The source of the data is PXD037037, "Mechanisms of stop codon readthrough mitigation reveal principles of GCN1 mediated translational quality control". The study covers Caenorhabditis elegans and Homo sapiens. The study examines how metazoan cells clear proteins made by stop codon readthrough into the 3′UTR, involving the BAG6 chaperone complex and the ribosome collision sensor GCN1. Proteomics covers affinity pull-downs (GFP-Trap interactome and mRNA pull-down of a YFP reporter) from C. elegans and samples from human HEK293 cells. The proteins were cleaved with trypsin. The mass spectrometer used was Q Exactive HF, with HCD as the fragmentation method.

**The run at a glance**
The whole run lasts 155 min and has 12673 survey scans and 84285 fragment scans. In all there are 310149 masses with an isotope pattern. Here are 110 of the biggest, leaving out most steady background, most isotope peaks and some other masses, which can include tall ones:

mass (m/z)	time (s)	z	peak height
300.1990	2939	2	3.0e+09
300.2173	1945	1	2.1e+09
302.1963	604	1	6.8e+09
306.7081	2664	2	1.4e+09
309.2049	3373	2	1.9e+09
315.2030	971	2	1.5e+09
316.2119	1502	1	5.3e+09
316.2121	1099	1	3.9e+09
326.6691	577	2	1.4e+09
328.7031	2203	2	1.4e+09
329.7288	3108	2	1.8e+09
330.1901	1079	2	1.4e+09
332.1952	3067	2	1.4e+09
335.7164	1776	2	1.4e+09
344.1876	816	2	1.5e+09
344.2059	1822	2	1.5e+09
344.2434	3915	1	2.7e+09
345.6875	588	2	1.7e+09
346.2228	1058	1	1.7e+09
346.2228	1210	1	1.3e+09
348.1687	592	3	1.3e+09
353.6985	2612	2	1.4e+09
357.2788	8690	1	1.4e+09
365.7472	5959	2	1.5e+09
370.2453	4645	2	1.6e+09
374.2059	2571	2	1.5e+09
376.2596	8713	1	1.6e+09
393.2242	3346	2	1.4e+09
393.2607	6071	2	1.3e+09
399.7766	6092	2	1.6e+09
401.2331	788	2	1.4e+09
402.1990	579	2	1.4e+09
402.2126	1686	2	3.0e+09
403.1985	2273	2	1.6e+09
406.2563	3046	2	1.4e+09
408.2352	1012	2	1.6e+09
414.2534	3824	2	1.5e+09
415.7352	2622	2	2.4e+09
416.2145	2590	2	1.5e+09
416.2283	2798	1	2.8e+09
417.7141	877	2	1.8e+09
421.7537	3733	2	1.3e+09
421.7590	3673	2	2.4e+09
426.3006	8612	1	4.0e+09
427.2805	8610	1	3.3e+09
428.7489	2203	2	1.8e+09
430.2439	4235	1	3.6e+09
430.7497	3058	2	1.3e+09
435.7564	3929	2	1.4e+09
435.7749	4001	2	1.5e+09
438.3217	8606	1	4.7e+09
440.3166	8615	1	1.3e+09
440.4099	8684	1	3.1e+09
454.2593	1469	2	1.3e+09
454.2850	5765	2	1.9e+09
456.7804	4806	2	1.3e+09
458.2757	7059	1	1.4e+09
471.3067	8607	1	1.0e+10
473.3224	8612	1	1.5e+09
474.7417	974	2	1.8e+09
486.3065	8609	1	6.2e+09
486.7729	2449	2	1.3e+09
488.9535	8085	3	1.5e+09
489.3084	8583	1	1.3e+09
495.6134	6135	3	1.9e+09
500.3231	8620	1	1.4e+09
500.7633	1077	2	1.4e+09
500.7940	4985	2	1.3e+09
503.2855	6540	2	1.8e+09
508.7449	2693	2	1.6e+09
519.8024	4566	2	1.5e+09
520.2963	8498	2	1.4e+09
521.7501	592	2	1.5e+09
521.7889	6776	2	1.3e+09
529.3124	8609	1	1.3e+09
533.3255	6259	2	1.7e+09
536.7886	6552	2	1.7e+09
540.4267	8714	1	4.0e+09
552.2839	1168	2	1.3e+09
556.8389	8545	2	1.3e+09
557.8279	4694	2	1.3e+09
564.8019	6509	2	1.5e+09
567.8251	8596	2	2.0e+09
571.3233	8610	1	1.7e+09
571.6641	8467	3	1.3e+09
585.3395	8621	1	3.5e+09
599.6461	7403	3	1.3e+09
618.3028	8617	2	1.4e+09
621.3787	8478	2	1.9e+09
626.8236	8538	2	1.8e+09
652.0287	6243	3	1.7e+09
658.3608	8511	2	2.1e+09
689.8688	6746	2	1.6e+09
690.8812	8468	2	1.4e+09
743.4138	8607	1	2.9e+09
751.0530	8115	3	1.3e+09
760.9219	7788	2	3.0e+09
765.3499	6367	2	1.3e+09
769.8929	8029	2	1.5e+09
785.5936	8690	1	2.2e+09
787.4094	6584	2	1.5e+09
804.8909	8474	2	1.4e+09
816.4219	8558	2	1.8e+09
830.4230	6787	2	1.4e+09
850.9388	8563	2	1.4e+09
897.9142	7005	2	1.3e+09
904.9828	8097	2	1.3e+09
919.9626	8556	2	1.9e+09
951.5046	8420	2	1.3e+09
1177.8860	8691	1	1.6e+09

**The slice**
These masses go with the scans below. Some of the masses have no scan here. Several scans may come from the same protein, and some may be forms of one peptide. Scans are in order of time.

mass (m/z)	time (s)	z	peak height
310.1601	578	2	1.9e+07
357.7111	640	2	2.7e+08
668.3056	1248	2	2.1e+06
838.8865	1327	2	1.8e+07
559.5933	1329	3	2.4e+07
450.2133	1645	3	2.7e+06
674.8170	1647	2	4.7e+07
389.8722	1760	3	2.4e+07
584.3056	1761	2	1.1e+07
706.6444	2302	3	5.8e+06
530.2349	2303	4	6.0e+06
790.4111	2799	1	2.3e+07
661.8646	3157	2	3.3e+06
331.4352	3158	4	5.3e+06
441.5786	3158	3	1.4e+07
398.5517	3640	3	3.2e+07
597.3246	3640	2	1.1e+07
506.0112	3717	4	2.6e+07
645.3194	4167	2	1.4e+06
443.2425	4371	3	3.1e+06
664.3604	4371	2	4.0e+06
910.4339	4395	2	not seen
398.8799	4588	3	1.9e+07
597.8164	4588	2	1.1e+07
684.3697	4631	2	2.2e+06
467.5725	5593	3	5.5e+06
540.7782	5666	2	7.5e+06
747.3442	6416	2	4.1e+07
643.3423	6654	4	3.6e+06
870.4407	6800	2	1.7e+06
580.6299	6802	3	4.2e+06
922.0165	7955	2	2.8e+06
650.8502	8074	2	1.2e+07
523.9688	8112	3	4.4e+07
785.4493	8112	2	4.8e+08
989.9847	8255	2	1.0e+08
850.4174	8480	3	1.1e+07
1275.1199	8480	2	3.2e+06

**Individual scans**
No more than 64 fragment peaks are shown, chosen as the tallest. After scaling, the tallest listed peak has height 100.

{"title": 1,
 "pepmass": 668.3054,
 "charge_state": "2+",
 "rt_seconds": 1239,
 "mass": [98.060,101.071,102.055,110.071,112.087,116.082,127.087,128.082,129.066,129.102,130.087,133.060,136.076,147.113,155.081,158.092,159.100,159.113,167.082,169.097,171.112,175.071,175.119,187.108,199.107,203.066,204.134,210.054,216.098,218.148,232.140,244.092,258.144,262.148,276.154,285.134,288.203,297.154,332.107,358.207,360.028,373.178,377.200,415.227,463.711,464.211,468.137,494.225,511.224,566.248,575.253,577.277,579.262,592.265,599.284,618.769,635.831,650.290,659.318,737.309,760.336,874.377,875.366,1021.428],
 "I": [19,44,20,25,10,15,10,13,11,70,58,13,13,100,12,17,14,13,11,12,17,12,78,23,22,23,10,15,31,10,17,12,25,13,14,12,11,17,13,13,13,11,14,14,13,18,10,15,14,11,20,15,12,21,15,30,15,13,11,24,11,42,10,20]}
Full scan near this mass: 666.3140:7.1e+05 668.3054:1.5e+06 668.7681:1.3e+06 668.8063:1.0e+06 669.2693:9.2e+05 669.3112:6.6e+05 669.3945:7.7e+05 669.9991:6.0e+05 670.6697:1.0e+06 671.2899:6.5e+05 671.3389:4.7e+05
Assignment: VSQFHC(cam)AETEK
Confidence: 99%
Alternatives: none found
Source protein: 2,3-bisphosphoglycerate-independent phosphoglycerate mutase (ipgm-1, G5EFZ1)
Fragment assignments: 101.071 -> imm Q | 102.055 -> imm E | 110.071 -> imm H | 129.102 -> y_1-H2O+ | 130.087 -> y_1-NH3+ | 147.113 -> y_1+ | 159.113 -> a_2+ | 169.097 -> b_2-H2O+ | 187.108 -> b_2+ | 258.144 -> y_2-H2O+ | 276.154 -> y_2+ | 297.154 -> b_3-H2O+ | 377.200 -> y_3+ | 511.224 -> y_8++ | 566.248 -> y_9-H2O++ | 575.253 -> y_9++ | 577.277 -> y_5+ | 599.284 -> b_5+ | 618.769 -> y_10++ | 737.309 -> y_6+ | 874.377 -> y_7+ | 1021.428 -> y_8+

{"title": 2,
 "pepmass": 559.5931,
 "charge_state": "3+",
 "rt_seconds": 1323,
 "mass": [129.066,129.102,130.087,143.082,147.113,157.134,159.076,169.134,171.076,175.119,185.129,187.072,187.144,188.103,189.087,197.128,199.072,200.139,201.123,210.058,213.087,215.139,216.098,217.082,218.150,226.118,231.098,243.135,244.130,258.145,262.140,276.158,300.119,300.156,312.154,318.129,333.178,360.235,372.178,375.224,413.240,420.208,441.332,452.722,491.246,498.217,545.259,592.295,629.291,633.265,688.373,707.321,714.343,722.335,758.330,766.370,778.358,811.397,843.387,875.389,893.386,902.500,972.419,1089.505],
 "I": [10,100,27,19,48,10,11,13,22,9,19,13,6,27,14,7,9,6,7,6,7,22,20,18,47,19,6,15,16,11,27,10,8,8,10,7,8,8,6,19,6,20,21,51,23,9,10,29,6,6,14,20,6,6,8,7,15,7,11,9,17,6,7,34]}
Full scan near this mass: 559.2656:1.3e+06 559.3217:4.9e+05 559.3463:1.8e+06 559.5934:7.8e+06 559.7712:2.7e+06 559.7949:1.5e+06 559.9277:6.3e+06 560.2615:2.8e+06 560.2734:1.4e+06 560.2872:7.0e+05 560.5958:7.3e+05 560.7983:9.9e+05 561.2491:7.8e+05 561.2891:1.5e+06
Assignment: NTEDKPVDADTASDAK
Confidence: 99%
Alternatives: none found
Source protein: 32 kDa GBP (lec-2, Q20684)
Fragment assignments: 129.102 -> y_1-H2O+ | 130.087 -> y_1-NH3+ | 147.113 -> y_1+ | 188.103 -> a_2+ | 199.072 -> b_2-NH3+ | 200.139 -> y_2-H2O+ | 201.123 -> y_2-NH3+ | 216.098 -> b_2+ | 218.150 -> y_2+ | 312.154 -> int(PVD) | 333.178 -> y_3+ | 420.208 -> y_4+ | 491.246 -> y_5+ | 498.217 -> int(PVDAD) | 545.259 -> y_11++ | 592.295 -> y_6+ | 707.321 -> y_7+ | 722.335 -> y_14-H2O++ | 766.370 -> b_7-H2O+ | 778.358 -> y_8+ | 893.386 -> y_9+ | 1089.505 -> y_11+

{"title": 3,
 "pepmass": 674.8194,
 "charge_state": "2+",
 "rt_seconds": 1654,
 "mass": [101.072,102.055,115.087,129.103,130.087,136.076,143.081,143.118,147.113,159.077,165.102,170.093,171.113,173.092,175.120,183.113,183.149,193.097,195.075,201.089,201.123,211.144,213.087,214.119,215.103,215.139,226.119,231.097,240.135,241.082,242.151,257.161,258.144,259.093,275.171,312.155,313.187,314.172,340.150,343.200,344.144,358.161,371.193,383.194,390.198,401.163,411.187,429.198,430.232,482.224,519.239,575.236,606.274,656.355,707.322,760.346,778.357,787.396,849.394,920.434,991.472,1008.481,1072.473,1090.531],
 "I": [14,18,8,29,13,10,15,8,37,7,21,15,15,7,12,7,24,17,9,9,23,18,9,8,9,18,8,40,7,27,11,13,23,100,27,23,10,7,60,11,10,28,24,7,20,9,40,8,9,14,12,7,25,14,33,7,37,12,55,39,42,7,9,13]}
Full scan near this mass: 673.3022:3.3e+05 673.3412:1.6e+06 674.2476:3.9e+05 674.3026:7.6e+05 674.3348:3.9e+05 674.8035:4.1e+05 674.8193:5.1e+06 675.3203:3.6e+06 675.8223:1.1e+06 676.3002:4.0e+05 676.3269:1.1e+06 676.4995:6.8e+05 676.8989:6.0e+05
Assignment: EEVAAAATSEDQK
Confidence: 99%
Alternatives: none found
Source protein: 32 kDa GBP (lec-2, Q20684)
Fragment assignments: 101.072 -> imm Q | 102.055 -> a_1+ | 115.087 -> int(AA-CO) | 129.103 -> y_1-H2O+ | 130.087 -> y_1-NH3+ | 143.081 -> int(AA) | 143.118 -> int(VA-CO) | 147.113 -> y_1+ | 171.113 -> int(VA) | 173.092 -> int(AT) | 214.119 -> int(AAA) | 231.097 -> a_2+ | 241.082 -> b_2-H2O+ | 242.151 -> int(VAA) | 257.161 -> y_2-H2O+ | 258.144 -> y_2-NH3+ | 259.093 -> b_2+ | 275.171 -> y_2+ | 313.187 -> int(VAAA) | 340.150 -> b_3-H2O+ | 358.161 -> b_3+ | 371.193 -> int(EVAA) | 390.198 -> y_3+ | 411.187 -> b_4-H2O+ | 429.198 -> b_4+ | 482.224 -> b_5-H2O+ | 519.239 -> y_4+ | 606.274 -> y_5+ | 707.322 -> y_6+ | 760.346 -> y_7-H2O+ | 778.357 -> y_7+ | 849.394 -> y_8+ | 920.434 -> y_9+ | 991.472 -> y_10+ | 1090.531 -> y_11+

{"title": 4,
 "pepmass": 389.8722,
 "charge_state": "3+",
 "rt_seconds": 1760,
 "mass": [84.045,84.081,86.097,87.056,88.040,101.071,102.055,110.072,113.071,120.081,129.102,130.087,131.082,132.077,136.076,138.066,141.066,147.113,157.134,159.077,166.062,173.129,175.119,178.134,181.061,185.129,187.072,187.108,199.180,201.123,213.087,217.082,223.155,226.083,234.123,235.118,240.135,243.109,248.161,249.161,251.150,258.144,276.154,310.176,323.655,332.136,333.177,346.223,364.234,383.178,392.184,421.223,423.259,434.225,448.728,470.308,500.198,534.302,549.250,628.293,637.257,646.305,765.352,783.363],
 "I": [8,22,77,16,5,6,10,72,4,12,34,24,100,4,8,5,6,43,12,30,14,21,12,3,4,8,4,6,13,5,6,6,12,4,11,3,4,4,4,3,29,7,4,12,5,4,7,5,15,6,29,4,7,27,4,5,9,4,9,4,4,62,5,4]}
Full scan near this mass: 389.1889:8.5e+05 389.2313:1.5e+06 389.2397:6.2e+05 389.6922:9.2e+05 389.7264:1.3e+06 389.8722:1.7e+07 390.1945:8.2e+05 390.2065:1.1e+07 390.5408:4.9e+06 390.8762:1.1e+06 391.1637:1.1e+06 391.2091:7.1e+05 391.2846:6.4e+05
Assignment: SAILHPDTGEK
Confidence: 99%
Alternatives: none found
Source protein: Sideroflexin-5 (sfxn-5, Q5FC79)
Fragment assignments: 84.045 -> imm E-H2O | 84.081 -> imm K-NH3 | 86.097 -> imm L/I | 88.040 -> imm D | 102.055 -> imm E | 110.072 -> imm H | 129.102 -> y_1-H2O+ | 130.087 -> y_1-NH3+ | 131.082 -> a_2+ | 141.066 -> b_2-H2O+ | 147.113 -> y_1+ | 157.134 -> int(AI-CO) | 159.077 -> b_2+ | 185.129 -> int(AI) | 187.072 -> int(GE) | 213.087 -> int(PD) | 217.082 -> int(DT) | 223.155 -> int(LH-CO) | 235.118 -> int(HP) | 251.150 -> int(LH) | 258.144 -> y_2-H2O+ | 276.154 -> y_2+ | 323.655 -> y_6++ | 333.177 -> y_3+ | 364.234 -> int(ILH) | 383.178 -> y_7-H2O++ | 392.184 -> y_7++ | 434.225 -> y_4+ | 448.728 -> y_8++ | 500.198 -> int(PDTGE) | 549.250 -> y_5+ | 628.293 -> y_6-H2O+ | 646.305 -> y_6+ | 765.352 -> y_7-H2O+ | 783.363 -> y_7+

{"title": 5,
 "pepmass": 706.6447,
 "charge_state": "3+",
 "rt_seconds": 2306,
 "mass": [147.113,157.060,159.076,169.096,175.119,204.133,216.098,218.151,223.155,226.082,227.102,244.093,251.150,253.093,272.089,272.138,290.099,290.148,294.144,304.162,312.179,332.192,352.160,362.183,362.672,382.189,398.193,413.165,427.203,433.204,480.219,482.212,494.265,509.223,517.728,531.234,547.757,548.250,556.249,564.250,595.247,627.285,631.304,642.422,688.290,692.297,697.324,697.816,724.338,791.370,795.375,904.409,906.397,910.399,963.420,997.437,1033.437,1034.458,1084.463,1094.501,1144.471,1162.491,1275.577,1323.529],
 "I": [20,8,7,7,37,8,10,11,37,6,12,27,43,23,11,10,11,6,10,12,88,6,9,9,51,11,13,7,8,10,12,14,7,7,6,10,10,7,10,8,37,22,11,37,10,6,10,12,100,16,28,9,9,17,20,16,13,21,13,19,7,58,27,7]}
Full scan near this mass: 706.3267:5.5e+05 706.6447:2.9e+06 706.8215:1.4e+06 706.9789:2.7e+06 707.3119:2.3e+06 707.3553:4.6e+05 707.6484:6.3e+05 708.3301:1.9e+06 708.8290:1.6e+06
Assignment: NEVHDPVDGASSDAPAEDHR
Confidence: 99%
Alternatives: none found
Source protein: 32 kDa GBP (lec-2, Q20684)
Fragment assignments: 159.076 -> int(AS) | 169.096 -> int(AP) | 175.119 -> y_1+ | 216.098 -> a_2+ | 226.082 -> b_2-H2O+ | 244.093 -> b_2+ | 253.093 -> int(HD) | 272.089 -> int(SSD-H2O) | 290.099 -> int(SSD) | 312.179 -> y_2+ | 352.160 -> int(VHD) | 362.672 -> y_6++ | 398.193 -> y_7++ | 413.165 -> int(PAED) | 427.203 -> y_3+ | 480.219 -> b_4+ | 482.212 -> b_9++ | 509.223 -> b_10-NH3++ | 517.728 -> b_10++ | 556.249 -> y_4+ | 595.247 -> b_5+ | 627.285 -> y_5+ | 692.297 -> b_6+ | 724.338 -> y_6+ | 791.370 -> b_7+ | 795.375 -> y_7+ | 906.397 -> b_8+ | 910.399 -> y_8+ | 963.420 -> b_9+ | 997.437 -> y_9+ | 1034.458 -> b_10+ | 1084.463 -> y_10+ | 1323.529 -> b_13+

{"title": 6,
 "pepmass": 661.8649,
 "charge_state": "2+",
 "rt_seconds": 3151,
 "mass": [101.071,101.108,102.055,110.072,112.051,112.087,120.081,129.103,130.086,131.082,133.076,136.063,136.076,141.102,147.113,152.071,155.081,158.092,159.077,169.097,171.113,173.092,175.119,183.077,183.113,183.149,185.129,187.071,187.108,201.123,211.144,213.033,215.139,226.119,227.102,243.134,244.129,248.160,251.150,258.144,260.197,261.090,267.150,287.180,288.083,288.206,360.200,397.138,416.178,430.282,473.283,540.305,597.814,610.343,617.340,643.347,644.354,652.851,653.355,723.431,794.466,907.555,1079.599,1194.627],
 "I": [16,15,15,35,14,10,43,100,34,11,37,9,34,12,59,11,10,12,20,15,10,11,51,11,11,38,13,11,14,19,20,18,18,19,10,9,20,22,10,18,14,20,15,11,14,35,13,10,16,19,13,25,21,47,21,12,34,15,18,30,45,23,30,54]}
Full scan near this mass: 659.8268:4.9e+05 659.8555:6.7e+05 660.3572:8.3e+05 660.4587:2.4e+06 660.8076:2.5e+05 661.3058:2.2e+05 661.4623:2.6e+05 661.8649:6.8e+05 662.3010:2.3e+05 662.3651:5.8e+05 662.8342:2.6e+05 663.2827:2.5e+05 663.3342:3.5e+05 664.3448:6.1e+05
Assignment: KN(deam)GDIALHLNAR
Confidence: 99%
Alternatives: none found
Source protein: 32 kDa GBP (lec-2, Q20684)
Fragment assignments: 101.108 -> a_1+ | 110.072 -> imm H | 112.087 -> imm R-NH3 | 158.092 -> y_1-NH3+ | 175.119 -> y_1+ | 226.119 -> b_2-H2O+ | 227.102 -> b_2-NH3+ | 244.129 -> b_2+ | 288.083 -> int(N(deam)GD) | 360.200 -> y_3+ | 416.178 -> b_4+ | 473.283 -> y_4+ | 540.305 -> y_10++ | 597.814 -> y_11++ | 610.343 -> y_5+ | 653.355 -> p-NH3++ | 723.431 -> y_6+ | 794.466 -> y_7+ | 907.555 -> y_8+ | 1079.599 -> y_10+ | 1194.627 -> y_11+

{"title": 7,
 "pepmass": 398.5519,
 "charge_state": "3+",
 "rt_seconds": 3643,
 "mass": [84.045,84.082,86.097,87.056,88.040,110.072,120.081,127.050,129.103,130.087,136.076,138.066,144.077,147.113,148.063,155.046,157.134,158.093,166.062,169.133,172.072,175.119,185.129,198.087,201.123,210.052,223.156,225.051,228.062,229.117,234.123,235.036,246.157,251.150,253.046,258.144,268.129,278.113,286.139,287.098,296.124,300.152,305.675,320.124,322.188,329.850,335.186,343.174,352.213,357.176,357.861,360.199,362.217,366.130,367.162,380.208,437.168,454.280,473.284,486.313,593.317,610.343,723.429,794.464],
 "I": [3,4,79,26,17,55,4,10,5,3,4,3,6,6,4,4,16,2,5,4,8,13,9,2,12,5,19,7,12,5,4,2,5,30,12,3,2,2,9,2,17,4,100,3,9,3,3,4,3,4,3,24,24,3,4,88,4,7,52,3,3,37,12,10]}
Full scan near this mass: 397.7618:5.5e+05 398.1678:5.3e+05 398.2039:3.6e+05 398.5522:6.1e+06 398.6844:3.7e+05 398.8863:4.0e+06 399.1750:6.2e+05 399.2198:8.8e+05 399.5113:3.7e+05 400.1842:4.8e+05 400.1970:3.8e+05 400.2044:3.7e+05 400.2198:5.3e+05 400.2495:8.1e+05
Against scan 6, this peptide measures about 129.08 Da lighter. Shared peaks include that scan's y_1+, y_3+, y_4+, y_5+, y_6+ and y_7+. Moved by the same mass: that scan's b_4+ to 287.098 (b_3+ here).
Assignment: NGDIALHLNAR
Confidence: 99%
Alternatives: none found
Source protein: 32 kDa GBP (lec-2, Q20684)
Fragment assignments: 86.097 -> imm L/I | 87.056 -> a_1+ | 88.040 -> imm D | 110.072 -> imm H | 144.077 -> a_2+ | 155.046 -> b_2-NH3+ | 157.134 -> int(IA-CO) | 158.093 -> y_1-NH3+ | 172.072 -> b_2+ | 175.119 -> y_1+ | 185.129 -> int(IA) | 201.123 -> int(DI-CO) | 223.156 -> int(LH-CO) | 229.117 -> int(DI) | 246.157 -> y_2+ | 251.150 -> int(LH) | 286.139 -> int(GDI) | 287.098 -> b_3+ | 305.675 -> y_5++ | 322.188 -> int(ALH) | 343.174 -> y_3-NH3+ | 357.176 -> int(GDIA) | 360.199 -> y_3+ | 362.217 -> y_6++ | 454.280 -> y_8++ | 473.284 -> y_4+ | 593.317 -> y_5-NH3+ | 610.343 -> y_5+ | 723.429 -> y_6+ | 794.464 -> y_7+

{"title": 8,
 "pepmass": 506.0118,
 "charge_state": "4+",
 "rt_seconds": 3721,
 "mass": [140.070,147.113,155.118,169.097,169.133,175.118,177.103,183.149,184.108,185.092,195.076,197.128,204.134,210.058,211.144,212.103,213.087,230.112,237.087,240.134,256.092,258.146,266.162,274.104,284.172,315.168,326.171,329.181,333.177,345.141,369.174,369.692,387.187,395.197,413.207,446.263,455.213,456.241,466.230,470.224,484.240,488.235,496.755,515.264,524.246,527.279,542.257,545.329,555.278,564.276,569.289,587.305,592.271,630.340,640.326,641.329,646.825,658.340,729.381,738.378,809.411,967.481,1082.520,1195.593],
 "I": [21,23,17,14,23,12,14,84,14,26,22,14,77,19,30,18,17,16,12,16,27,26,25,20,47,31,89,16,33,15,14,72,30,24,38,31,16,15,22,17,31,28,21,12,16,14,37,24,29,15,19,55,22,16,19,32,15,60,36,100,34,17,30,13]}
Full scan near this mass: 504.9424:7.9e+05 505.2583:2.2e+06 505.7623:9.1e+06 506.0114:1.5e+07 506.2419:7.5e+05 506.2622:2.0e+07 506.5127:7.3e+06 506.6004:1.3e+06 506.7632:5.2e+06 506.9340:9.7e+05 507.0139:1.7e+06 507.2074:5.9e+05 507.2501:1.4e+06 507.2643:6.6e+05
Assignment: KEETVAAPLDSAAPVEEHK
Confidence: 99%
Alternatives: none found
Source protein: 32 kDa GBP (lec-2, Q20684)
Fragment assignments: 147.113 -> y_1+ | 169.097 -> int(AP) | 169.133 -> int(PV-CO) | 183.149 -> int(PL-CO) | 185.092 -> b_3-H2O++ | 197.128 -> int(PV) | 211.144 -> int(PL) | 212.103 -> int(SAA-H2O) | 230.112 -> int(SAA) | 240.134 -> b_2-H2O+ | 256.092 -> int(DSA-H2O) | 258.146 -> b_2+ | 266.162 -> y_2-H2O+ | 274.104 -> int(DSA) | 284.172 -> y_2+ | 326.171 -> int(PLD) | 345.141 -> int(DSAA) | 369.174 -> b_3-H2O+ | 369.692 -> y_6++ | 387.187 -> b_3+ | 395.197 -> y_3-H2O+ | 413.207 -> y_3+ | 455.213 -> int(PVEE) | 470.224 -> b_4-H2O+ | 484.240 -> y_9++ | 488.235 -> b_4+ | 524.246 -> y_4-H2O+ | 542.257 -> y_4+ | 555.278 -> int(PLDSAA) | 569.289 -> b_5-H2O+ | 587.305 -> b_5+ | 592.271 -> int(PVEEH) | 640.326 -> b_6-H2O+ | 641.329 -> y_5+ | 646.825 -> y_12++ | 658.340 -> b_6+ | 729.381 -> b_7+ | 738.378 -> y_6+ | 809.411 -> y_7+ | 967.481 -> y_9+ | 1082.520 -> y_10+ | 1195.593 -> y_11+

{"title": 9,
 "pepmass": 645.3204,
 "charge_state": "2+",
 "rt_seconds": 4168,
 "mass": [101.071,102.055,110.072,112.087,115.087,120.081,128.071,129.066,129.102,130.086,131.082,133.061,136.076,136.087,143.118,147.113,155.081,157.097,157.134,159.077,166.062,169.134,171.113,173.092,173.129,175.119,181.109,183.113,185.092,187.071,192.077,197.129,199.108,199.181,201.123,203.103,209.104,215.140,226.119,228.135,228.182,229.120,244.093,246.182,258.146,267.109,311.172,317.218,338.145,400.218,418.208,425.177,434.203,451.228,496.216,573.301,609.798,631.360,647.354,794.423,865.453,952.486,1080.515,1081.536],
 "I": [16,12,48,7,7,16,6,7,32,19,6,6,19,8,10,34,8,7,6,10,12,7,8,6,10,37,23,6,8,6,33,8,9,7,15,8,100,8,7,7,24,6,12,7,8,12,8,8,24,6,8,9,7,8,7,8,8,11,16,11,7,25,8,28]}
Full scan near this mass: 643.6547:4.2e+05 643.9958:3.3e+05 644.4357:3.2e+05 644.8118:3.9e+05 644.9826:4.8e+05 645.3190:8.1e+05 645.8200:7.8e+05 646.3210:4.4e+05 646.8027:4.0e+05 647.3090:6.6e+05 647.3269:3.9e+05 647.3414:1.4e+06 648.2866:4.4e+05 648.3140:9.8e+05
Assignment: AHESAFPVP(ox)YR
Confidence: 70%
Alternatives: none found
Source protein: 32 kDa GBP (lec-2, Q20684), if the peptide is right
Fragment assignments: 102.055 -> imm E | 110.072 -> imm H | 112.087 -> imm R-NH3 | 120.081 -> imm F | 131.082 -> int(SA-CO) | 136.076 -> imm Y | 159.077 -> int(SA) | 169.134 -> int(PV-CO) | 175.119 -> y_1+ | 181.109 -> a_2+ | 197.129 -> int(PV) | 209.104 -> b_2+ | 267.109 -> int(HE) | 338.145 -> b_3+ | 425.177 -> b_4+ | 434.203 -> y_3-NH3+ | 451.228 -> y_3+ | 496.216 -> b_5+ | 609.798 -> y_10++ | 647.354 -> y_5+ | 794.423 -> y_6+ | 865.453 -> y_7+ | 952.486 -> y_8+ | 1081.536 -> y_9+

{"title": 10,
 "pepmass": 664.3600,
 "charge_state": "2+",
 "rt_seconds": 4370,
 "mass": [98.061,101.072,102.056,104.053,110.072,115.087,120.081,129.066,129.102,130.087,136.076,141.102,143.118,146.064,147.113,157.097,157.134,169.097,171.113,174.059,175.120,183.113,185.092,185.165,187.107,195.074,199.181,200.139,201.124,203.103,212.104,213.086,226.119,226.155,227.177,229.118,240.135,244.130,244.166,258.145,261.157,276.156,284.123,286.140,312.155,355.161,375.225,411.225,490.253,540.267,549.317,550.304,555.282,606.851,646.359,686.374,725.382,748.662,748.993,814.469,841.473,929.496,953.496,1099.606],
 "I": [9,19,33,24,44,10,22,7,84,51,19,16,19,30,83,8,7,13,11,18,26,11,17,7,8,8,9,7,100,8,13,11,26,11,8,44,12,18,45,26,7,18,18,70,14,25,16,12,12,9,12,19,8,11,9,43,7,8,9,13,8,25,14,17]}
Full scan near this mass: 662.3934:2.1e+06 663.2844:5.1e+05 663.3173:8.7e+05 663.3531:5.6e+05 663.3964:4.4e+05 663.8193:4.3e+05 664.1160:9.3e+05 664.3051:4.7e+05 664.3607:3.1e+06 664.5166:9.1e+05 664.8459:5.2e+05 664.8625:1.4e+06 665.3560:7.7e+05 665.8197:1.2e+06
Assignment: DLGIDKPVDVEK
Confidence: 99%
Alternatives: none found
Source protein: Calponin homology domain-containing protein (ebp-2, Q9XXA2)
Fragment assignments: 102.056 -> imm E | 129.102 -> y_1-H2O+ | 130.087 -> y_1-NH3+ | 143.118 -> int(LG-CO) | 147.113 -> y_1+ | 171.113 -> int(LG) | 201.124 -> a_2+ | 226.155 -> int(KP) | 229.118 -> b_2+ | 244.130 -> int(DK) | 258.145 -> a_3+ | 276.156 -> y_2+ | 286.140 -> b_3+ | 312.155 -> int(PVD) | 375.225 -> y_3+ | 411.225 -> b_8-NH3++ | 490.253 -> y_4+ | 540.267 -> int(PVDVE) | 550.304 -> y_10++ | 606.851 -> y_11++ | 686.374 -> y_6+ | 814.469 -> y_7+ | 929.496 -> y_8+ | 953.496 -> b_9+ | 1099.606 -> y_10+

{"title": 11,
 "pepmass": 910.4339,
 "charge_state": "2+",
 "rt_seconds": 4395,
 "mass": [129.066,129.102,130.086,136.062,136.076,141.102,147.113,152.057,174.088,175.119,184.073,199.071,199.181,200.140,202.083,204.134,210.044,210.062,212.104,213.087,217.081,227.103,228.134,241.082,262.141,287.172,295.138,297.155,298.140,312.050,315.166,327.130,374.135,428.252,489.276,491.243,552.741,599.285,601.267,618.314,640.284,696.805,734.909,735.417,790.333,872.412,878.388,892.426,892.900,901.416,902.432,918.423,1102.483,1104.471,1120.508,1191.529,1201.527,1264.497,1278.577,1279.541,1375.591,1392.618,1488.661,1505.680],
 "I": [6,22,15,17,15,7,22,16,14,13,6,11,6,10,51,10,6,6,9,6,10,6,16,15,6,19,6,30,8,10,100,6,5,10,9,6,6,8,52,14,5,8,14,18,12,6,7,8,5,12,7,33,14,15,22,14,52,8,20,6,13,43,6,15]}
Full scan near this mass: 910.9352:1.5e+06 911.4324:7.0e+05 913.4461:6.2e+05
Assignment: NSLINSAW(ox)GNEEREGK
Confidence: 90%
Alternatives: none found
Source protein: 32 kDa GBP (lec-2, Q20684)
Fragment assignments: 129.102 -> y_1-H2O+ | 130.086 -> y_1-NH3+ | 147.113 -> y_1+ | 174.088 -> a_2+ | 184.073 -> b_2-H2O+ | 200.140 -> int(IN-CO) | 202.083 -> b_2+ | 204.134 -> y_2+ | 228.134 -> int(IN) | 287.172 -> a_3+ | 297.155 -> b_3-H2O+ | 298.140 -> b_3-NH3+ | 315.166 -> b_3+ | 428.252 -> b_4+ | 489.276 -> y_4+ | 618.314 -> y_5+ | 696.805 -> y_12++ | 901.416 -> p-H2O++ | 902.432 -> b_8+ | 918.423 -> y_8+ | 1102.483 -> y_9-H2O+ | 1120.508 -> y_9+ | 1191.529 -> y_10+ | 1278.577 -> y_11+ | 1375.591 -> y_12-NH3+ | 1392.618 -> y_12+ | 1488.661 -> y_13-NH3+ | 1505.680 -> y_13+

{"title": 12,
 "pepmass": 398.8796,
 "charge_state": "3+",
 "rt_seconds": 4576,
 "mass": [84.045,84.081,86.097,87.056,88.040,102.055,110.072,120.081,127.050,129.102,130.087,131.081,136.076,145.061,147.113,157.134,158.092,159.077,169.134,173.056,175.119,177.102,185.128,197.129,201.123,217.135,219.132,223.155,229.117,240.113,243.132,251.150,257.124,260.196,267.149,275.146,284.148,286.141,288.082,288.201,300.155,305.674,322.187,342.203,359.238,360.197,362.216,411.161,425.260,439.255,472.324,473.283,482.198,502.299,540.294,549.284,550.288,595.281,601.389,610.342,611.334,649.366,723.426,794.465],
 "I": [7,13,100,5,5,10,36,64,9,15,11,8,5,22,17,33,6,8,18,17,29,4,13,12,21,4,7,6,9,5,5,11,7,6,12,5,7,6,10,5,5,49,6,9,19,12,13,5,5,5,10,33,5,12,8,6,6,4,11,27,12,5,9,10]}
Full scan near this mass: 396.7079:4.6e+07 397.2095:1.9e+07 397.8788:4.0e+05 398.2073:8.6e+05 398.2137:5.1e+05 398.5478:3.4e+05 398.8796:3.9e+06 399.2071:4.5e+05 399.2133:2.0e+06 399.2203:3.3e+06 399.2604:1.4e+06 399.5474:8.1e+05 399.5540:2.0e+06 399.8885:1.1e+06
Compared with scan 7, the neutral mass is about 0.98 Da heavier. Shared peaks include that scan's y_1+, y_3+, y_4+, y_5+, y_5++, y_6+, y_6++ and y_7+. Moved by the same mass: scan 7's b_2+ to 173.056, b_3+ to 288.082.
Assignment: N(deam)GDIALHLNAR
Confidence: 98%
Alternatives: none found
Source protein: 32 kDa GBP (lec-2, Q20684)
Fragment assignments: 86.097 -> imm L/I | 87.056 -> imm N | 88.040 -> a_1+ | 110.072 -> imm H | 145.061 -> a_2+ | 157.134 -> int(IA-CO) | 158.092 -> y_1-NH3+ | 173.056 -> b_2+ | 175.119 -> y_1+ | 185.128 -> int(IA) | 201.123 -> int(DI-CO) | 223.155 -> int(LH-CO) | 229.117 -> int(DI) | 251.150 -> int(LH) | 286.141 -> int(GDI) | 288.082 -> b_3+ | 300.155 -> int(DIA) | 305.674 -> y_5++ | 322.187 -> int(ALH) | 360.197 -> y_3+ | 362.216 -> y_6++ | 473.283 -> y_4+ | 610.342 -> y_5+ | 723.426 -> y_6+ | 794.465 -> y_7+

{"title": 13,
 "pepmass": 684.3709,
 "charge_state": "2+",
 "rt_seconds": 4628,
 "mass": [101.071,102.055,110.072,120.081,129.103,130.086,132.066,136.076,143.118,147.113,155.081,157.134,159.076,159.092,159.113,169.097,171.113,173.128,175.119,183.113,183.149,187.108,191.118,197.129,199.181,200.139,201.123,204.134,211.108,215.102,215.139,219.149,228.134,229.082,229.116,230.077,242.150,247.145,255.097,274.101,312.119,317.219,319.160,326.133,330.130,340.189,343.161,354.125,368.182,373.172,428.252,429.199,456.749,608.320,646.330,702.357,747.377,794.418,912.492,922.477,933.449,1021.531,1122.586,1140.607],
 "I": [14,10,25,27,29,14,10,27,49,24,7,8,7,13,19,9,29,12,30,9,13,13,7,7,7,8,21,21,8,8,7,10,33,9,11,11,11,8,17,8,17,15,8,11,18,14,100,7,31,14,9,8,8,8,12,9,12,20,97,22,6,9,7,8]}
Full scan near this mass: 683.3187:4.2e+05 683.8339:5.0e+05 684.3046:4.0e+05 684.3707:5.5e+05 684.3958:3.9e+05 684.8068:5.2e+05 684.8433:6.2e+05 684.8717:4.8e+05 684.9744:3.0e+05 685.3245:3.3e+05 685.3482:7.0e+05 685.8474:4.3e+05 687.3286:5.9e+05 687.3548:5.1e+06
Assignment: LNDIPIQQAAER
Confidence: 90%
Alternatives: none found
Source protein: Guanine nucleotide-binding protein subunit beta-2 (gpb-2, Q20636)
Fragment assignments: 101.071 -> imm Q | 102.055 -> imm E | 175.119 -> y_1+ | 200.139 -> a_2+ | 211.108 -> b_2-NH3+ | 228.134 -> b_2+ | 326.133 -> b_3-NH3+ | 343.161 -> b_3+ | 456.749 -> y_8++ | 702.357 -> y_6+ | 912.492 -> y_8+ | 1122.586 -> y_10-H2O+ | 1140.607 -> y_10+

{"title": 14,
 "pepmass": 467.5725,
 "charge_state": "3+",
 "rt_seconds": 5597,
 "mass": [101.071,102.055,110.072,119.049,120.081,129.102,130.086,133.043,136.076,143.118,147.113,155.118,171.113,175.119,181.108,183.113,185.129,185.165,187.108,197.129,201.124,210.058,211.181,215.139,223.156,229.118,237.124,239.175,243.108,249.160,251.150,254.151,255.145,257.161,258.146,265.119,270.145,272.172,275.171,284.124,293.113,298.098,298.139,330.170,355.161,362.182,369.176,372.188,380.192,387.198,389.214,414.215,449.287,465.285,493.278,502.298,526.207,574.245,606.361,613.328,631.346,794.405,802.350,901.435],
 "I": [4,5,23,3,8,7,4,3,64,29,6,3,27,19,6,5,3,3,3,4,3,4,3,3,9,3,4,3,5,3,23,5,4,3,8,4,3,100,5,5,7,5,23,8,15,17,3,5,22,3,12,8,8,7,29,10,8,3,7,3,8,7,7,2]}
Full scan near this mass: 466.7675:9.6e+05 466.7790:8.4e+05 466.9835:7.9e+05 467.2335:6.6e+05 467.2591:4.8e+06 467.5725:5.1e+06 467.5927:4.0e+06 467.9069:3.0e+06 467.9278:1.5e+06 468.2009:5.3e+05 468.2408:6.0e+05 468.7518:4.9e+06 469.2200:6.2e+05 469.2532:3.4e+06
Assignment: YLHC(cam)LDVIDPR
Confidence: 99%
Alternatives: none found
Source protein: Sideroflexin-5 (sfxn-5, Q5FC79)
Fragment assignments: 110.072 -> imm H | 133.043 -> imm C(cam) | 136.076 -> imm Y | 175.119 -> y_1+ | 249.160 -> a_2+ | 255.145 -> y_2-NH3+ | 272.172 -> y_2+ | 387.198 -> y_3+ | 414.215 -> b_3+ | 526.207 -> int(HC(cam)LD) | 574.245 -> b_4+ | 802.350 -> b_6+ | 901.435 -> b_7+

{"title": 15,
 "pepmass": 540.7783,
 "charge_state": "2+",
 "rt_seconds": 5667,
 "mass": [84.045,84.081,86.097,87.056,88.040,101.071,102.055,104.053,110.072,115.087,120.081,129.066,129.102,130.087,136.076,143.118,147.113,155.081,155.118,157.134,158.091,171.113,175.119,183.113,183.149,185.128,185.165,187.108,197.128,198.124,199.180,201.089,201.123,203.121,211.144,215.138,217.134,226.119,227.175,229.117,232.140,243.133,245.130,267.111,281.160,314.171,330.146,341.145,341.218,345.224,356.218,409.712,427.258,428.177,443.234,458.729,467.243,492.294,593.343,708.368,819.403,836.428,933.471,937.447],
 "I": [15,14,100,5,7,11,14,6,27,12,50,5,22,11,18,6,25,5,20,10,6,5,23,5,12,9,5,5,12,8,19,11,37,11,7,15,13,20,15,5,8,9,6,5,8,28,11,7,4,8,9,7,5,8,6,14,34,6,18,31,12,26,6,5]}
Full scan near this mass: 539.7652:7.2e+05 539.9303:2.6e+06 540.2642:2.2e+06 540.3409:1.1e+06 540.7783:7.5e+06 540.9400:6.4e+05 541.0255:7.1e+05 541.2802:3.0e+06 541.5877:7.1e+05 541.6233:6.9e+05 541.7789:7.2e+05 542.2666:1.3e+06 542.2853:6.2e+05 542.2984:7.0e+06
Assignment: FPQDTFLGR
Confidence: 99%
Alternatives: none found
Source protein: Sideroflexin-5 (sfxn-5, Q5FC79)
Fragment assignments: 84.045 -> imm Q-NH3 | 86.097 -> imm L/I | 88.040 -> imm D | 101.071 -> imm Q | 120.081 -> imm F | 143.118 -> int(LG-CO) | 158.091 -> y_1-NH3+ | 171.113 -> int(LG) | 175.119 -> y_1+ | 198.124 -> int(PQ-CO) | 217.134 -> a_2+ | 226.119 -> int(PQ) | 232.140 -> y_2+ | 245.130 -> b_2+ | 341.145 -> int(PQD) | 345.224 -> y_3+ | 409.712 -> y_7-H2O++ | 458.729 -> y_8-NH3++ | 467.243 -> y_8++ | 492.294 -> y_4+ | 593.343 -> y_5+ | 708.368 -> y_6+ | 819.403 -> y_7-NH3+ | 836.428 -> y_7+ | 933.471 -> y_8+

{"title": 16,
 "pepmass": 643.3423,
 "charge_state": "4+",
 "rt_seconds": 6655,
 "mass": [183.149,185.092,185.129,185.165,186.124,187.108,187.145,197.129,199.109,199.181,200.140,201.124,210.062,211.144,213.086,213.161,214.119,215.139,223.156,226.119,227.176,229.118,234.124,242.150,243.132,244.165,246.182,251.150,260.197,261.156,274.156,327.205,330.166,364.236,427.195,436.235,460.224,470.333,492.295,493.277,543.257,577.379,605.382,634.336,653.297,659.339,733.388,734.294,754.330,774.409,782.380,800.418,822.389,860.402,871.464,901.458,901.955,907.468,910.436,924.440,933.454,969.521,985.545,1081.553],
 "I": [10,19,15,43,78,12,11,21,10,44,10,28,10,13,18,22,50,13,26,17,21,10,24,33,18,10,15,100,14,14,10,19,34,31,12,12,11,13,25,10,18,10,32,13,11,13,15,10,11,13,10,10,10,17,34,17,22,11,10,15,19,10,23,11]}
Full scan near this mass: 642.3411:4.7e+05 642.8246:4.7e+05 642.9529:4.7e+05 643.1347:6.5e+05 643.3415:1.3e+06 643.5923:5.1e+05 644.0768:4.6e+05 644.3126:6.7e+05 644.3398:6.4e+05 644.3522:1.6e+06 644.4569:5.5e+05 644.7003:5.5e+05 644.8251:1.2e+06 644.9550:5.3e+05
Assignment: LHLAGLVSDGGVHSHIDHM(ox)FALVK isolated at M+1
Confidence: 70%
Alternatives: none found
Source protein: 2,3-bisphosphoglycerate-independent phosphoglycerate mutase (ipgm-1, G5EFZ1), if the peptide is right
Fragment assignments: 214.119 -> int(GGV) | 223.156 -> a_2+ | 242.150 -> int(LAG) | 246.182 -> y_2+ | 251.150 -> b_2+ | 364.236 -> b_3+ | 492.295 -> b_5+ | 577.379 -> y_5+ | 605.382 -> b_6+ | 901.458 -> y_17-CH4SO++ | 901.955 -> y_17-CH4SO++ 13C | 924.440 -> y_17-H2O++ | 933.454 -> y_17++

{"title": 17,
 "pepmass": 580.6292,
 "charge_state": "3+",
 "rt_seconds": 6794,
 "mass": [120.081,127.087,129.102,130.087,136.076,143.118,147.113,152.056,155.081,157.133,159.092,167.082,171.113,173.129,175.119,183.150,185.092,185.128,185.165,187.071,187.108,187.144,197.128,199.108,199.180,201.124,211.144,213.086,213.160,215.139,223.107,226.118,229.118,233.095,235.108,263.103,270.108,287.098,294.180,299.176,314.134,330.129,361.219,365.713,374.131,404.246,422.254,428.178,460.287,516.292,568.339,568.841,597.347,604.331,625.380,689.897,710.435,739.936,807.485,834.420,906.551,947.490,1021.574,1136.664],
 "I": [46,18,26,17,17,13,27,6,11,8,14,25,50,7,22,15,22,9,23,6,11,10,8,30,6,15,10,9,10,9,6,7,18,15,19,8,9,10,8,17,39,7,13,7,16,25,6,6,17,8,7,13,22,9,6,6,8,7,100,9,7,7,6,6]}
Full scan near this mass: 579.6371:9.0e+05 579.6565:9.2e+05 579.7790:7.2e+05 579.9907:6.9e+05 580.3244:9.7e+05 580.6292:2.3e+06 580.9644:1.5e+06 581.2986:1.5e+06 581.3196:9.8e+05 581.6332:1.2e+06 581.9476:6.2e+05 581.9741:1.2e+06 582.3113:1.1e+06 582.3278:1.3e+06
Assignment: (+26)-TADFSGNDVPLHVSVR
Confidence: 85%
Alternatives: none found
Source protein: 32 kDa GBP (lec-2, Q20684)
Fragment assignments: 120.081 -> imm F | 171.113 -> a_2+ | 175.119 -> y_1+ | 183.150 -> int(PL-CO) | 187.071 -> int(AD) | 187.108 -> int(VS) | 197.128 -> int(VP) | 199.108 -> b_2+ | 211.144 -> int(PL) | 235.108 -> int(FS) | 263.103 -> int(DF) | 287.098 -> int(GND) | 299.176 -> y_5++ | 314.134 -> b_3+ | 361.219 -> y_3+ | 374.131 -> int(SGND) | 404.246 -> y_7++ | 460.287 -> y_4+ | 597.347 -> y_5+ | 710.435 -> y_6+ | 807.485 -> y_7+ | 906.551 -> y_8+ | 1021.574 -> y_9+

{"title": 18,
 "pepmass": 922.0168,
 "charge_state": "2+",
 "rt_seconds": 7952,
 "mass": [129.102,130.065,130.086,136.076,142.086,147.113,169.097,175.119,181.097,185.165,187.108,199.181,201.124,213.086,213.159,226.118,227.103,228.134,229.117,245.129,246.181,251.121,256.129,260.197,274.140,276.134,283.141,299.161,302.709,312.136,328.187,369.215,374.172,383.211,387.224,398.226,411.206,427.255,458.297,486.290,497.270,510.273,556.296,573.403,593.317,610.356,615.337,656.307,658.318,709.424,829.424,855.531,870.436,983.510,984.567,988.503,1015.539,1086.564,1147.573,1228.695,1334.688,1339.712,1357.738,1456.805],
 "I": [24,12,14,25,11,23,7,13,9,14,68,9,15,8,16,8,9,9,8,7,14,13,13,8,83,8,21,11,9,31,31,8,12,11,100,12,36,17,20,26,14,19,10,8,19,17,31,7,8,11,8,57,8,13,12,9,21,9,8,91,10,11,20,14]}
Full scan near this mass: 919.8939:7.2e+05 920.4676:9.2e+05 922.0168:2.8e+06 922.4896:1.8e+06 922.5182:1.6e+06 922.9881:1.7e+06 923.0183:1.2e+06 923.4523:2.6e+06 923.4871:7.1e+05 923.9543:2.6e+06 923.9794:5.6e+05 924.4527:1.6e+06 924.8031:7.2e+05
Assignment: SK(cm)LVEPFEPGQTLIVK
Confidence: 75%
Alternatives: none found
Source protein: 32 kDa GBP (lec-2, Q20684), if the peptide is right
Fragment assignments: 129.102 -> y_1-H2O+ | 130.086 -> y_1-NH3+ | 147.113 -> y_1+ | 185.165 -> int(LV-CO) | 201.124 -> int(VE-CO) | 213.159 -> int(LV) | 227.103 -> int(EP) | 229.117 -> int(VE) | 245.129 -> int(PF) | 246.181 -> y_2+ | 256.129 -> b_2-H2O+ | 274.140 -> b_2+ | 283.141 -> int(PGQ) | 369.215 -> b_3-H2O+ | 374.172 -> int(EPF) | 387.224 -> b_3+ | 458.297 -> a_4+ | 486.290 -> b_4+ | 497.270 -> int(PGQTL) | 573.403 -> y_5+ | 610.356 -> int(PGQTLI) | 615.337 -> b_5+ | 656.307 -> int(PFEPGQ) | 855.531 -> y_8+ | 984.567 -> y_9+ | 988.503 -> b_8+ | 1228.695 -> y_11+ | 1357.738 -> y_12+ | 1456.805 -> y_13+

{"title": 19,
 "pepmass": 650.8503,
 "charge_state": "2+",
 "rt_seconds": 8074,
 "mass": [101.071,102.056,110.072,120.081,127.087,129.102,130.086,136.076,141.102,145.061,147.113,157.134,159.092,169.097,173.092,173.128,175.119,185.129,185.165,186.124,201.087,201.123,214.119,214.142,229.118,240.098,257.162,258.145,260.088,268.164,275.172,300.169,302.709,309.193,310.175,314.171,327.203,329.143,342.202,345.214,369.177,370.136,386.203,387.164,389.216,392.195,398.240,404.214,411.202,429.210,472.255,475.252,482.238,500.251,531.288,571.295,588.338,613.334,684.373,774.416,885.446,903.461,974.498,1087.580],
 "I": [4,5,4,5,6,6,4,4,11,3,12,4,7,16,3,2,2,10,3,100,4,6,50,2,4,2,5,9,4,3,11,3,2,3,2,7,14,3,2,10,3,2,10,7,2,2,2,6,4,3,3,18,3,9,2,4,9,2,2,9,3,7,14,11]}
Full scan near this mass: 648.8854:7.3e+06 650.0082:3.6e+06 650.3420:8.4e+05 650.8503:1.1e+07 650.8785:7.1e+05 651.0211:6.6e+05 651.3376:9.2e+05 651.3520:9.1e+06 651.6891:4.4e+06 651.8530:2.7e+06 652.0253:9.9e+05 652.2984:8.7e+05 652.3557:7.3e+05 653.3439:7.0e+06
Assignment: NVLAEWLAEQK
Confidence: 99%
Alternatives: none found
Source protein: 2,3-bisphosphoglycerate-independent phosphoglycerate mutase (ipgm-1, G5EFZ1)
Fragment assignments: 101.071 -> imm Q | 102.056 -> imm E | 129.102 -> y_1-H2O+ | 130.086 -> y_1-NH3+ | 147.113 -> y_1+ | 157.134 -> int(LA-CO) | 159.092 -> imm W | 173.092 -> int(AE-CO) | 185.129 -> int(LA) | 186.124 -> a_2+ | 201.087 -> int(AE) | 214.119 -> b_2+ | 257.162 -> y_2-H2O+ | 258.145 -> y_2-NH3+ | 275.172 -> y_2+ | 300.169 -> int(WL) | 309.193 -> b_3-H2O+ | 310.175 -> b_3-NH3+ | 314.171 -> int(LAE) | 327.203 -> b_3+ | 386.203 -> y_3-H2O+ | 387.164 -> int(AEW) | 398.240 -> b_4+ | 404.214 -> y_3+ | 475.252 -> y_4+ | 500.251 -> int(LAEW) | 588.338 -> y_5+ | 774.416 -> y_6+ | 885.446 -> y_7-H2O+ | 903.461 -> y_7+ | 974.498 -> y_8+ | 1087.580 -> y_9+

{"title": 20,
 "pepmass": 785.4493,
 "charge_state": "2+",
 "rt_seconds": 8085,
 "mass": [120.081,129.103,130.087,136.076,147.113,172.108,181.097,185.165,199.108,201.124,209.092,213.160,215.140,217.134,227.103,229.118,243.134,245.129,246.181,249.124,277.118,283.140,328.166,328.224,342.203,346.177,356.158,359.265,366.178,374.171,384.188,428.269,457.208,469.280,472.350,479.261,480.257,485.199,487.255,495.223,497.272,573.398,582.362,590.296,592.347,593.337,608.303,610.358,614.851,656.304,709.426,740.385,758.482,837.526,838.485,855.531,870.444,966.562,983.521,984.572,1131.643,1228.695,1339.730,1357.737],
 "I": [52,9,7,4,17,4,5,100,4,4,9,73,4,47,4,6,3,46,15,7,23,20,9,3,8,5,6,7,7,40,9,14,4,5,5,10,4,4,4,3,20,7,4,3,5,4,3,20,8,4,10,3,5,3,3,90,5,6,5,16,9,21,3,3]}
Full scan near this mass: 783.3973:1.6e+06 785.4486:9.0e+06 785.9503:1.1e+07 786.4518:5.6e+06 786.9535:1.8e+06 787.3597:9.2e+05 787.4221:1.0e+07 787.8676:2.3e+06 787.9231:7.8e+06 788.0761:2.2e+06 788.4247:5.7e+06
Assignment: LVEPFEPGQTLIVK
Confidence: 99%
Alternatives: none found
Source protein: 32 kDa GBP (lec-2, Q20684)
Fragment assignments: 120.081 -> imm F | 129.103 -> y_1-H2O+ | 130.087 -> y_1-NH3+ | 147.113 -> y_1+ | 185.165 -> a_2+ | 199.108 -> int(EP-CO) | 201.124 -> int(VE-CO) | 209.092 -> int(EP-H2O) | 213.160 -> b_2+ | 215.140 -> int(TL) | 217.134 -> int(PF-CO) | 227.103 -> int(EP) | 229.118 -> int(VE) | 245.129 -> int(PF) | 246.181 -> y_2+ | 249.124 -> int(FE-CO) | 277.118 -> int(FE) | 283.140 -> int(PGQ) | 328.224 -> int(TLI) | 342.203 -> b_3+ | 356.158 -> int(EPF-H2O) | 359.265 -> y_3+ | 374.171 -> int(EPF) | 384.188 -> int(PGQT) | 428.269 -> y_8++ | 472.350 -> y_4+ | 497.272 -> int(PGQTL) | 573.398 -> y_5+ | 610.358 -> int(PGQTLI) | 614.851 -> y_11++ | 656.304 -> int(PFEPGQ) | 758.482 -> y_7+ | 837.526 -> y_8-H2O+ | 855.531 -> y_8+ | 966.562 -> y_9-H2O+ | 984.572 -> y_9+ | 1131.643 -> y_10+ | 1228.695 -> y_11+ | 1339.730 -> y_12-H2O+ | 1357.737 -> y_12+

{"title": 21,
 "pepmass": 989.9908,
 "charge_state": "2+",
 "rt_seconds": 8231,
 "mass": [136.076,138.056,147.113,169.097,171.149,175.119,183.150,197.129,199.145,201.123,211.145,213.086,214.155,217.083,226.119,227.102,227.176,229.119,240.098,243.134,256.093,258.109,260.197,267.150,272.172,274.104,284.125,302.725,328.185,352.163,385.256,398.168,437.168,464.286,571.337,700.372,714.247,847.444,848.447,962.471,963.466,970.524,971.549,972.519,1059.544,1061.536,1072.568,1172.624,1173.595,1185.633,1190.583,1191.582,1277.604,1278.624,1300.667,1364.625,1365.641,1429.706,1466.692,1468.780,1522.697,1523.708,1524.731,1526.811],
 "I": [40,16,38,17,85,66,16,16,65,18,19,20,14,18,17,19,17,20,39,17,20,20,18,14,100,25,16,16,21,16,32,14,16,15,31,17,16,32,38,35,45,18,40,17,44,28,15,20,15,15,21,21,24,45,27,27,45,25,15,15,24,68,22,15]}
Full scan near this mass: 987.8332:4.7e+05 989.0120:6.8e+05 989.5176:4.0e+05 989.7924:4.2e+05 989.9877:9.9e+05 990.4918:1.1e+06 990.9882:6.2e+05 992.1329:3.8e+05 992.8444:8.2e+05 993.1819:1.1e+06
Assignment: GSEYLEQLANEAEELRK
Confidence: 90%
Alternatives: none found
Source protein: Guanine nucleotide-binding protein subunit beta-2 (gpb-2, Q20636)
Fragment assignments: 136.076 -> imm Y | 147.113 -> y_1+ | 256.093 -> b_3-H2O+ | 274.104 -> b_3+ | 437.168 -> b_4+ | 1059.544 -> y_9+ | 1172.624 -> y_10+
Probably mixed in: VVEQGTSSEVDFEWIPR, charge 2, m/z 989.48; its peaks: 175.119 -> y_1+ | 199.145 -> b_2+ | 272.172 -> y_2+ | 328.185 -> b_3+ | 385.256 -> y_3+ | 571.337 -> y_4+ | 847.444 -> y_6+ | 962.471 -> y_7+ | 1061.536 -> y_8+ | 1190.583 -> y_9+

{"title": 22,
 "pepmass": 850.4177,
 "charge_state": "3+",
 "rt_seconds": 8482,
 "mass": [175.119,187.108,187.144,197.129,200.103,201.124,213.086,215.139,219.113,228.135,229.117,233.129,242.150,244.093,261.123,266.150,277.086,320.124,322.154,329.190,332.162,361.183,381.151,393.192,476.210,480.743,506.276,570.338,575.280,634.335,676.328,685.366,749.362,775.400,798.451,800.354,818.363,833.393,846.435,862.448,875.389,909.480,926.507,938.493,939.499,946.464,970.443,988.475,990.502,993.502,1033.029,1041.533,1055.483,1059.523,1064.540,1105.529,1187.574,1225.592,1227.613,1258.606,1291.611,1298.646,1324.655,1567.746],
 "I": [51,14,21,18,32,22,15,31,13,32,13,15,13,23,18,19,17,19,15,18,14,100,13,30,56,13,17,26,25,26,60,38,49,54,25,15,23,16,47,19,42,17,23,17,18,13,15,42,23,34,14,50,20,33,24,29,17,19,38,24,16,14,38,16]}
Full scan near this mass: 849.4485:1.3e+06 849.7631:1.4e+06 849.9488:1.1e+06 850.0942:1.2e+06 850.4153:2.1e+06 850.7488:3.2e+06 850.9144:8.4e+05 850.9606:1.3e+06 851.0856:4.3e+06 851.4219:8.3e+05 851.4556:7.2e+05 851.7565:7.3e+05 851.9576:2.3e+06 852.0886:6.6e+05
Assignment: AVGFDLEIHNEPYAFAVTVN(deam)GER
Confidence: 99%
Alternatives: none found
Source protein: 32 kDa GBP (lec-2, Q20684)
Fragment assignments: 175.119 -> y_1+ | 228.135 -> b_3+ | 320.124 -> int(GFD) | 332.162 -> int(PYA) | 361.183 -> y_3+ | 381.151 -> int(HNE) | 476.210 -> y_4+ | 575.280 -> y_5+ | 676.328 -> y_6+ | 775.400 -> y_7+ | 846.435 -> y_8+ | 993.502 -> y_9+ | 1064.540 -> y_10+ | 1225.592 -> b_11+ | 1227.613 -> y_11+ | 1324.655 -> y_12+ | 1567.746 -> y_14+

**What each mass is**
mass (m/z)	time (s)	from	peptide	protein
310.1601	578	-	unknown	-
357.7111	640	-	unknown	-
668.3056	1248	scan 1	VSQFHC(cam)AETEK	ipgm-1
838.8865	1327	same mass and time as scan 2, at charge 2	NTEDKPVDADTASDAK	lec-2
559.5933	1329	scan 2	NTEDKPVDADTASDAK	lec-2
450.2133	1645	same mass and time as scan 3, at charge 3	EEVAAAATSEDQK	lec-2
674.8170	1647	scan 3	EEVAAAATSEDQK	lec-2
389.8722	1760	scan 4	SAILHPDTGEK	sfxn-5
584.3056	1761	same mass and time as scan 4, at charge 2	SAILHPDTGEK	sfxn-5
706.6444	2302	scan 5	NEVHDPVDGASSDAPAEDHR	lec-2
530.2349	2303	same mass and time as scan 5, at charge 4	NEVHDPVDGASSDAPAEDHR	lec-2
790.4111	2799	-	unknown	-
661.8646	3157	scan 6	KN(deam)GDIALHLNAR	lec-2
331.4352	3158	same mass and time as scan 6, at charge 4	KN(deam)GDIALHLNAR	lec-2
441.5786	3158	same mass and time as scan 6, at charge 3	KN(deam)GDIALHLNAR	lec-2
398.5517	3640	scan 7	NGDIALHLNAR	lec-2
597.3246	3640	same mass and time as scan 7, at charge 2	NGDIALHLNAR	lec-2
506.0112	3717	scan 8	KEETVAAPLDSAAPVEEHK	lec-2
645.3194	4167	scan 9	AHESAFPVP(ox)YR (uncertain)	lec-2, if the peptide is right
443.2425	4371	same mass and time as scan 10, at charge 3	DLGIDKPVDVEK	ebp-2
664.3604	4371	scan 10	DLGIDKPVDVEK	ebp-2
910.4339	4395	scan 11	NSLINSAW(ox)GNEEREGK	lec-2
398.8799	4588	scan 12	N(deam)GDIALHLNAR	lec-2
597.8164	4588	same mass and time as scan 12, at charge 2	N(deam)GDIALHLNAR	lec-2
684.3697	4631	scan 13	LNDIPIQQAAER	gpb-2
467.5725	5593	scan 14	YLHC(cam)LDVIDPR	sfxn-5
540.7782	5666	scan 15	FPQDTFLGR	sfxn-5
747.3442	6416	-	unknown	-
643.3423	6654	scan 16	LHLAGLVSDGGVHSHIDHM(ox)FALVK isolated at M+1 (uncertain)	ipgm-1, if the peptide is right
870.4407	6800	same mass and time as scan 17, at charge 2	(+26)-TADFSGNDVPLHVSVR	lec-2
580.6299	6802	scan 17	(+26)-TADFSGNDVPLHVSVR	lec-2
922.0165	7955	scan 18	SK(cm)LVEPFEPGQTLIVK (uncertain)	lec-2, if the peptide is right
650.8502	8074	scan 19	NVLAEWLAEQK	ipgm-1
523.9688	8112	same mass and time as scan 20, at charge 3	LVEPFEPGQTLIVK	lec-2
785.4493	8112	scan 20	LVEPFEPGQTLIVK	lec-2
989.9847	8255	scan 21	GSEYLEQLANEAEELRK	gpb-2
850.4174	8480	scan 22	AVGFDLEIHNEPYAFAVTVN(deam)GER	lec-2
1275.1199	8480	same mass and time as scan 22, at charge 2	AVGFDLEIHNEPYAFAVTVN(deam)GER	lec-2

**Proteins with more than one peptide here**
- Scans 1 and 19: 2 peptides of 2,3-bisphosphoglycerate-independent phosphoglycerate mutase (ipgm-1, G5EFZ1). These scans cover residues 338-359 of its 539 residues. Scan 16 may belong here too.
- Scans 2, 3, 5, 6, 7, 8, 11, 12, 17, 20 and 22: 10 peptides of 32 kDa GBP (lec-2, Q20684). These scans cover residues 24-39, 149-167, 357-369, 420-439, 982-995, 1013-1028, 1152-1163, 1172-1187 and 1193-1215 of its 1245 residues. Scans 9 and 18 may belong here too.
- Scans 4, 14 and 15: 3 peptides of Sideroflexin-5 (sfxn-5, Q5FC79). These scans cover residues 23-42 and 82-92 of its 331 residues.
- Scans 13 and 21: 2 peptides of Guanine nucleotide-binding protein subunit beta-2 (gpb-2, Q20636). These scans cover residues 26-42 and 51-62 of its 369 residues.